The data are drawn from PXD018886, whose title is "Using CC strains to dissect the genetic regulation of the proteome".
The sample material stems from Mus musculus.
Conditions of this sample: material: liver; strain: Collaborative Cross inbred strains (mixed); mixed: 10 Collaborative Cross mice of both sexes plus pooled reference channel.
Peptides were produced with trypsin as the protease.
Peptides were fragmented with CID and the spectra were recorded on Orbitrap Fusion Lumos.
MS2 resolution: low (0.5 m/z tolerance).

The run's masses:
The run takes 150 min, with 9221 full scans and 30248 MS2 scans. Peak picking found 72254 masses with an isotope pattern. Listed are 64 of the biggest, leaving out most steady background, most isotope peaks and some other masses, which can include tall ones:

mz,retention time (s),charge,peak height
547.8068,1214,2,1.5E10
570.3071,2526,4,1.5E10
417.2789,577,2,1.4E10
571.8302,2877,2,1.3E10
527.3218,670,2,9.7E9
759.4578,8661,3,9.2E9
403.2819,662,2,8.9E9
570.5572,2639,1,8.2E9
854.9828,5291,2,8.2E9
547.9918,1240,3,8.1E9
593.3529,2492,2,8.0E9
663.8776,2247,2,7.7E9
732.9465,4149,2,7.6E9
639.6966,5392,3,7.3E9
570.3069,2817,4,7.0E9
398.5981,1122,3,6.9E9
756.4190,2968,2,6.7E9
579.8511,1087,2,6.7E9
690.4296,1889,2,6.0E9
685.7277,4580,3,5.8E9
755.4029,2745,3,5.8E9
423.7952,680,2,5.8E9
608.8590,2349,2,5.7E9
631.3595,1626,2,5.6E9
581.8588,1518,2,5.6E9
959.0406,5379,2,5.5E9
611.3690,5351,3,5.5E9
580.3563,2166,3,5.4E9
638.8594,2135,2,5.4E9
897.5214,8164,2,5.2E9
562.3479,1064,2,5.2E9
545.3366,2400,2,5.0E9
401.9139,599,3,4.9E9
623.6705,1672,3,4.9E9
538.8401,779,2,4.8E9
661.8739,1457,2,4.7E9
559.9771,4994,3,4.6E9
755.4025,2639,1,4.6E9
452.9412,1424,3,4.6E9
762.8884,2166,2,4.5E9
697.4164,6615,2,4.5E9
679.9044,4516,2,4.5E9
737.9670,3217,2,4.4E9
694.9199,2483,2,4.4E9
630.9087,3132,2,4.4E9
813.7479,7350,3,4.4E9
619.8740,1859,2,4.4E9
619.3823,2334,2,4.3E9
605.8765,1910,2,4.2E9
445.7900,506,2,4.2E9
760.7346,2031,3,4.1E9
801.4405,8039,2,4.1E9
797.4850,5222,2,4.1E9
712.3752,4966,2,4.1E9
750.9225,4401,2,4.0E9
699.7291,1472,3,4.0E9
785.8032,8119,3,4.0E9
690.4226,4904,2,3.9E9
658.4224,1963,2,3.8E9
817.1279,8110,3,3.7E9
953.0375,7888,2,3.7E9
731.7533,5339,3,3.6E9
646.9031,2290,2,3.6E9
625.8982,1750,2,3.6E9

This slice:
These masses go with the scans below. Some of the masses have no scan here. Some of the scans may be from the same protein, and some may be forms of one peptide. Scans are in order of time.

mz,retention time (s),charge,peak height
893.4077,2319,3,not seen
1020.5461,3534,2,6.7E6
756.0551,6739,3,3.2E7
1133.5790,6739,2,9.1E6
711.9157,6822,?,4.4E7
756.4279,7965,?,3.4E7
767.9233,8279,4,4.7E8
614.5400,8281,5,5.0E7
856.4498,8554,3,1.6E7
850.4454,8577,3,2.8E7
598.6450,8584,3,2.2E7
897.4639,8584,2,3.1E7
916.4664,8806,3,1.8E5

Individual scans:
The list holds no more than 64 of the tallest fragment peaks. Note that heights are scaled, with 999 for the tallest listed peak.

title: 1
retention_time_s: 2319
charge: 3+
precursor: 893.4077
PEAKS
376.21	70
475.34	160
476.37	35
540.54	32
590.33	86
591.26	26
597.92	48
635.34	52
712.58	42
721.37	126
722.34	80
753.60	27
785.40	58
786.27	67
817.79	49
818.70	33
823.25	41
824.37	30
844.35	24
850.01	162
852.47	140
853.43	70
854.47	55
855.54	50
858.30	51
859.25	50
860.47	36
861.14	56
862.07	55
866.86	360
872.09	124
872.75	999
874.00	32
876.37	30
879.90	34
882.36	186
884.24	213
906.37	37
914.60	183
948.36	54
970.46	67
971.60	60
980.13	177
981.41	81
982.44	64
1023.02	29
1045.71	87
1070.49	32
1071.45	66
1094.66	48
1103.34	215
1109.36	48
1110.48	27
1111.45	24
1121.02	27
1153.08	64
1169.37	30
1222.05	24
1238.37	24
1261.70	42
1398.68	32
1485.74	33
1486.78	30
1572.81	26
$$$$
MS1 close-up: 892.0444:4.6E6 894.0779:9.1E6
Candidate: [TMT6plex]-IYEGMM[Oxidation]HSSC[Carbamidomethyl]QQEMMDVK[TMT6plex], probability 80%; [TMT6plex]-IYEGM[Oxidation]MHSSC[Carbamidomethyl]QQEMMDVK[TMT6plex], probability 20%
The fragments leave the site open.
From: Acyl-protein thioesterase 1 (Lypla1, P97823)
Fragments explained for the leading candidate: 376.21 [y1] | 475.34 [y2] | 590.33 [y3] | 721.37 [y4] | 852.47 [y5] | 981.41 [y6] | 786.27 [y11^2+] | 635.34 [b3] | 823.25 [b5] | 970.46 [b6] | 597.92 [b8^2+] | 785.40 [b11^2+] | 476.37 [y2 iso1] | 591.26 [y3 iso1] | 853.43 [y5 iso1] | 982.44 [y6 iso1]

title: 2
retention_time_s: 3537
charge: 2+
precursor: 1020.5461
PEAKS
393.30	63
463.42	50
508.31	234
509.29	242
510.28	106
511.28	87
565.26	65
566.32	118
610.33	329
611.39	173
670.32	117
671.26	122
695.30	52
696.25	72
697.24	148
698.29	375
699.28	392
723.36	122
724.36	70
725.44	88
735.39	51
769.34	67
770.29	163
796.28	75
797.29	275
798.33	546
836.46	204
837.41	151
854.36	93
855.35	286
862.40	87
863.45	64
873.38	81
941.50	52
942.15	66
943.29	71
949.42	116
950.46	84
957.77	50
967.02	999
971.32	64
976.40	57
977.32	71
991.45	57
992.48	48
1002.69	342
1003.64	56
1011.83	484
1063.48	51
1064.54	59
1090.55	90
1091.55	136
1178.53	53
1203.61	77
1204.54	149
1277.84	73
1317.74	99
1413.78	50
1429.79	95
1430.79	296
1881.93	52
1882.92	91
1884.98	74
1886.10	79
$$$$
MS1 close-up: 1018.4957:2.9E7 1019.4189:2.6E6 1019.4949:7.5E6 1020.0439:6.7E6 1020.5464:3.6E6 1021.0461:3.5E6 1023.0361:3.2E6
Candidate: [TMT6plex]-GYC[Carbamidomethyl]LIINNHDFSK[TMT6plex] selected as M+1, probability 60%; [TMT6plex]-GYC[Carbamidomethyl]LIIN[Deamidated]NHDFSK[TMT6plex], probability 20%; [TMT6plex]-GYC[Carbamidomethyl]LIINN[Deamidated]HDFSK[TMT6plex], probability 5%
Either deamidation, or the instrument picked a heavier isotope.
From: Caspase-8 (Casp8, O89110)
Fragments explained for the leading candidate: 463.42 [y2] | 610.33 [y3] | 725.44 [y4] | 862.40 [y5] | 976.40 [y6] | 1090.55 [y7] | 1203.61 [y8] | 1429.79 [y10] | 723.36 [b4] | 836.46 [b5] | 949.42 [b6] | 1063.48 [b7] | 695.30 [a4] | 1011.83 [precursor-NH3^2+] | 611.39 [y3 iso1] | 724.36 [b4 iso1] | 950.46 [b6 iso1]

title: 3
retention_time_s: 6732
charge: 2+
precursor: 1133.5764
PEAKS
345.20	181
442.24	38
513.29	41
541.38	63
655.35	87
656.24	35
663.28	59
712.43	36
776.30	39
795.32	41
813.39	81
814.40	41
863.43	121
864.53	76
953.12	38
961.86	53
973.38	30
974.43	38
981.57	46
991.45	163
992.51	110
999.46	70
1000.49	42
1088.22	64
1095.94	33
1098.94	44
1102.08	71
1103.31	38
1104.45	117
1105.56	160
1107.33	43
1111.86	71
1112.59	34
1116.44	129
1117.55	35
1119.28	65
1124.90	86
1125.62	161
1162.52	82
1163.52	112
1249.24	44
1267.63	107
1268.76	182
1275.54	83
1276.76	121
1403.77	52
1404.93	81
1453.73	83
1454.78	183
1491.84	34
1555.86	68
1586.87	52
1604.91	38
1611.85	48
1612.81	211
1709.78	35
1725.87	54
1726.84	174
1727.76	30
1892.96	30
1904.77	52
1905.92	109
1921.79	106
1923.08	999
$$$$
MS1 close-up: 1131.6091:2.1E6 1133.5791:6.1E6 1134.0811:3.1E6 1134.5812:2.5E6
Candidate: [TMT6plex]-DPVNGTWYIQSLC[Carbamidomethyl]QSLR, probability 99%
From: Caspase-8 (Casp8, O89110)
Peaks accounted for: 663.28 [y5] | 776.30 [y6] | 863.43 [y7] | 991.45 [y8] | 1104.45 [y9] | 1267.63 [y10] | 1453.73 [y11] | 1611.85 [y13] | 1725.87 [y14] | 1921.79 [y16] | 345.20 [b1] | 442.24 [b2] | 541.38 [b3] | 655.35 [b4] | 712.43 [b5] | 813.39 [b6] | 999.46 [b7] | 1162.52 [b8] | 1275.54 [b9] | 1403.77 [b10] | 973.38 [y8-H2O] | 974.43 [y8-NH3] | 795.32 [b6-H2O] | 981.57 [b7-H2O] | 1586.87 [b12-NH3] | 513.29 [a3] | 656.24 [b4 iso1] | 814.40 [b6 iso1] | 864.53 [y7 iso1] | 992.51 [y8 iso1] | 1000.49 [b7 iso1]

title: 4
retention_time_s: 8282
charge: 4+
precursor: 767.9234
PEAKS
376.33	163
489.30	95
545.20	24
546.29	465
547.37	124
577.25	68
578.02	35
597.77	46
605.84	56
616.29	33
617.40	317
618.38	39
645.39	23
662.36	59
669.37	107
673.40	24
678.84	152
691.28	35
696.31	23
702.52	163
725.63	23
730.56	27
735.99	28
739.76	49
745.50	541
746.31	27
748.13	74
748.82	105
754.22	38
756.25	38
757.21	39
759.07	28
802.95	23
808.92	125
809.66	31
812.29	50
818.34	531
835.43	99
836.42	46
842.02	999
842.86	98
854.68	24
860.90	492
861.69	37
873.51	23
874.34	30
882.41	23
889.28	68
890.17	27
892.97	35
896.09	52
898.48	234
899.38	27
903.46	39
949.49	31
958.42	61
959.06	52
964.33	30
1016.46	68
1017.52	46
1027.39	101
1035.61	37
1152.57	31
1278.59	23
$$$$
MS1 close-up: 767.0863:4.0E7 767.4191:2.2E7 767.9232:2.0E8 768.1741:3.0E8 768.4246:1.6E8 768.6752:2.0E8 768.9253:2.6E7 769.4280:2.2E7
Candidate: [TMT6plex]-ATAAVIFLHGLGDTGHGWAEAFAGIK[TMT6plex], probability 99%
From: Acyl-protein thioesterase 1 (Lypla1, P97823)
Peaks accounted for: 376.33 [y1] | 489.30 [y2] | 546.29 [y3] | 617.40 [y4] | 835.43 [y6] | 1035.61 [y8] | 1278.59 [y10] | 873.51 [y15^2+] | 958.42 [y17^2+] | 1027.39 [y18^2+] | 903.46 [b7] | 605.84 [b10^2+] | 662.36 [b11^2+] | 748.82 [b13^2+] | 896.09 [b16^2+] | 678.84 [b18^3+] | 702.52 [b19^3+] | 745.50 [b20^3+] | 842.02 [b23^3+] | 860.90 [b24^3+] | 898.48 [b25^3+] | 818.34 [b22^3+ or b15-H2O^2+] | 547.37 [y3 iso1] | 618.38 [y4 iso1] | 836.42 [y6 iso1]

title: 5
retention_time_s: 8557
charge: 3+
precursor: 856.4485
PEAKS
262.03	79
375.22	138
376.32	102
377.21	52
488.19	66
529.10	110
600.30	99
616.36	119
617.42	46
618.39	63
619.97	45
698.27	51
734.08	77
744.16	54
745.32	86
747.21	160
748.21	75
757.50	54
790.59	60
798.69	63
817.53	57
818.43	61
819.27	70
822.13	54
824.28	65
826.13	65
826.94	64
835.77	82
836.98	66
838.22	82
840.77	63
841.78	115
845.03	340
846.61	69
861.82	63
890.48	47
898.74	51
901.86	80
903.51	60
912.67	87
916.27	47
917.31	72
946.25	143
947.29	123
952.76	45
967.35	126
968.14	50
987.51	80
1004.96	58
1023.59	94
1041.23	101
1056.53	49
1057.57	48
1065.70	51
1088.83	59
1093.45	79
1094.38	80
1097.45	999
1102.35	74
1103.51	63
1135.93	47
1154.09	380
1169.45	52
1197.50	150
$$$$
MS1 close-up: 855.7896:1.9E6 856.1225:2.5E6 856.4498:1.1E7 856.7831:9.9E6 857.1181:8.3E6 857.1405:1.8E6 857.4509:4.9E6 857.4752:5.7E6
Candidate: [TMT6plex]-EVAAFAQFGSDLDAATQQLLSR, probability 99%
From: ATP synthase F(1) complex subunit alpha, mitochondrial (Atp5f1a, Q03265)
Peaks accounted for: 262.03 [y2] | 375.22 [y3] | 488.19 [y4] | 616.36 [y5] | 845.03 [y7] | 916.27 [y8] | 987.51 [y9] | 1102.35 [y10] | 529.10 [b3] | 600.30 [b4] | 747.21 [b5] | 818.43 [b6] | 946.25 [b7] | 1093.45 [b8] | 861.82 [b15^2+] | 912.67 [b16^2+] | 1097.45 [b19^2+] | 1154.09 [b20^2+] | 901.86 [y17-H2O^2+] | 967.35 [b17-H2O^2+] | 1197.50 [b21^2+ or y11-H2O] | 617.42 [y5 iso1] | 748.21 [b5 iso1] | 1103.51 [y10 iso1]

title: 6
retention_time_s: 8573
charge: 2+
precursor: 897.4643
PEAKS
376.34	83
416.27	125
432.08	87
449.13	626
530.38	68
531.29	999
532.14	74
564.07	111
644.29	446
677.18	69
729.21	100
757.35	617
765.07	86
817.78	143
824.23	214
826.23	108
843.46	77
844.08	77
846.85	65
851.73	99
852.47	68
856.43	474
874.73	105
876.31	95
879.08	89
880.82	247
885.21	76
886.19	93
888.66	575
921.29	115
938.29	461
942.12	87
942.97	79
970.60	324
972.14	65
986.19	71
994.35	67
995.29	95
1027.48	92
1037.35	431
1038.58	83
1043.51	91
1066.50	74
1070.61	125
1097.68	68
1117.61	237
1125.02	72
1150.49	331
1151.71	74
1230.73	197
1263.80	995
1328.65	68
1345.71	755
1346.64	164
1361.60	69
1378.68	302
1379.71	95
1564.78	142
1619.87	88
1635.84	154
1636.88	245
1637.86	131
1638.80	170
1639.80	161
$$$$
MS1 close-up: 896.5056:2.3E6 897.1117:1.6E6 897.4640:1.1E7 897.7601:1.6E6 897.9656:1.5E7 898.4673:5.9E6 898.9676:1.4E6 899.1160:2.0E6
Candidate: [TMT6plex]-WDLLVNFLDC[Carbamidomethyl]NR, probability 99%
From: Caspase-8 (Casp8, O89110)
Peaks accounted for: 449.13 [y3] | 564.07 [y4] | 677.18 [y5] | 824.23 [y6] | 938.29 [y7] | 1037.35 [y8] | 1150.49 [y9] | 1263.80 [y10] | 1378.68 [y11] | 416.27 [b1] | 531.29 [b2] | 644.29 [b3] | 757.35 [b4] | 856.43 [b5] | 970.60 [b6] | 1117.61 [b7] | 1230.73 [b8] | 1345.71 [b9] | 1619.87 [b11] | 432.08 [y3-NH3] | 921.29 [y7-NH3] | 1361.60 [y11-NH3] | 1328.65 [b9-NH3] | 888.66 [precursor-H2O^2+] | 532.14 [b2 iso1] | 1346.64 [b9 iso1] | 1379.71 [y11 iso1]

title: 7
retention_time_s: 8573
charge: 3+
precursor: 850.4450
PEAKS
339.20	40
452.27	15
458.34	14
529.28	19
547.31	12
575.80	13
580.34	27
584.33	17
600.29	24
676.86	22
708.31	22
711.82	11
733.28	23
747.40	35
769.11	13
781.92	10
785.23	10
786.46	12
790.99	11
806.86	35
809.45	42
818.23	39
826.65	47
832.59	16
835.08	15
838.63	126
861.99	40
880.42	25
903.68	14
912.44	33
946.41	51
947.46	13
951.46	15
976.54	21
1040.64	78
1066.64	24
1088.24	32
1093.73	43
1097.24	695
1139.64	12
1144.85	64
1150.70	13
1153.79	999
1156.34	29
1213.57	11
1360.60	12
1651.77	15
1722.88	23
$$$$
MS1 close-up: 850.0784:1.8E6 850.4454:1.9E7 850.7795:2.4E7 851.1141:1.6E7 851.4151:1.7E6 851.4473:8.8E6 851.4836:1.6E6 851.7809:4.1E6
Candidate: [TMT6plex]-EVAAFAQFGSDLDAATQQLLS[Dehydrated]R, probability 40%
From: ATP synthase F(1) complex subunit alpha, mitochondrial (Atp5f1a, Q03265), if the peptide is right
Peaks accounted for: 600.29 [b4] | 747.40 [b5] | 818.23 [b6] | 946.41 [b7] | 1093.73 [b8] | 676.86 [b11^2+] | 733.28 [b12^2+] | 1651.77 [b14] | 826.65 [b14^2+] | 1722.88 [b15] | 861.99 [b15^2+] | 912.44 [b16^2+] | 976.54 [b17^2+] | 1040.64 [b18^2+] | 1097.24 [b19^2+] | 1153.79 [b20^2+] | 339.20 [y3-H2O] | 580.34 [y5-H2O] | 708.31 [y6-H2O] | 809.45 [y7-H2O] | 880.42 [y8-H2O] | 1066.64 [y10-H2O] | 1088.24 [b19-H2O^2+] | 947.46 [b7 iso1]

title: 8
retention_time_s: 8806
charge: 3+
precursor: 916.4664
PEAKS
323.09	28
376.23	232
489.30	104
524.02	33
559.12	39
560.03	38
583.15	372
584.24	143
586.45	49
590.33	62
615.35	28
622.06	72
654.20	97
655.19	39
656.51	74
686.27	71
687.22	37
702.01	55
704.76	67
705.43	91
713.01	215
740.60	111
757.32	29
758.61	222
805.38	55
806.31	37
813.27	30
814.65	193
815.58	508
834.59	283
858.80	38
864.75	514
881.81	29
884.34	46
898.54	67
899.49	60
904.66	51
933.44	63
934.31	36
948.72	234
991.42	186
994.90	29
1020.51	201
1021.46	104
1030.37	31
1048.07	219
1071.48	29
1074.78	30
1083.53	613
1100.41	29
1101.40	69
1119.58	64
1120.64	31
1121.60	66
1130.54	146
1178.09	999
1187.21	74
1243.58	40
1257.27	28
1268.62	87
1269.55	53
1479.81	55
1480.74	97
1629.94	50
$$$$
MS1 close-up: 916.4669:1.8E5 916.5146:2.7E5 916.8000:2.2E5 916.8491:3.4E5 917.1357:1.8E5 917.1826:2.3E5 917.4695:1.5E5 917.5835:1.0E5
Candidate: [TMT6plex]-YTIVVSATASDAAPLQYLAPYSGC[Carbamidomethyl], probability 60%
From: ATP synthase F(1) complex subunit alpha, mitochondrial (Atp5f1a, Q03265), if the peptide is right
Peaks accounted for: 323.09 [y3] | 583.15 [y5] | 654.20 [y6] | 1268.62 [y11] | 805.38 [b5] | 704.76 [b12^2+] | 1479.81 [b13] | 740.60 [b13^2+] | 991.42 [b17^2+] | 1048.07 [b18^2+] | 1083.53 [b19^2+] | 584.24 [y5 iso1] | 655.19 [y6 iso1] | 806.31 [b5 iso1] | 1269.55 [y11 iso1]

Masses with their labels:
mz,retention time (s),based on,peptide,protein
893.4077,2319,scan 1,[TMT6plex]-IYEGMM[Oxidation]HSSC[Carbamidomethyl]QQEMMDVK[TMT6plex] (site uncertain),Lypla1
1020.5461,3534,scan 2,[TMT6plex]-GYC[Carbamidomethyl]LIINNHDFSK[TMT6plex] selected as M+1 (uncertain),Casp8
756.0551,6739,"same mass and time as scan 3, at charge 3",[TMT6plex]-DPVNGTWYIQSLC[Carbamidomethyl]QSLR,Casp8
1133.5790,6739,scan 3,[TMT6plex]-DPVNGTWYIQSLC[Carbamidomethyl]QSLR,Casp8
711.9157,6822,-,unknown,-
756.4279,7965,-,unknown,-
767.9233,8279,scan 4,[TMT6plex]-ATAAVIFLHGLGDTGHGWAEAFAGIK[TMT6plex],Lypla1
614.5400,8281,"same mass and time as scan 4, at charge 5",[TMT6plex]-ATAAVIFLHGLGDTGHGWAEAFAGIK[TMT6plex],Lypla1
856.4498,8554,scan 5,[TMT6plex]-EVAAFAQFGSDLDAATQQLLSR,Atp5f1a
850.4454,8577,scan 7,[TMT6plex]-EVAAFAQFGSDLDAATQQLLS[Dehydrated]R (only a guess),"Atp5f1a, if the peptide is right"
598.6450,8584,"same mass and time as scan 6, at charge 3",[TMT6plex]-WDLLVNFLDC[Carbamidomethyl]NR,Casp8
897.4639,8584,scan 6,[TMT6plex]-WDLLVNFLDC[Carbamidomethyl]NR,Casp8
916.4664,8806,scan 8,[TMT6plex]-YTIVVSATASDAAPLQYLAPYSGC[Carbamidomethyl] (uncertain),"Atp5f1a, if the peptide is right"

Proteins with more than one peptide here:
- Scans 1 and 4: 2 peptides of Acyl-protein thioesterase 1 (Lypla1, P97823). These scans cover residues 20-45 and 202-219 of its 230 residues.
- Scans 2, 3 and 6: 3 peptides of Caspase-8 (Casp8, O89110). These scans cover residues 72-83, 236-248 and 416-432 of its 480 residues.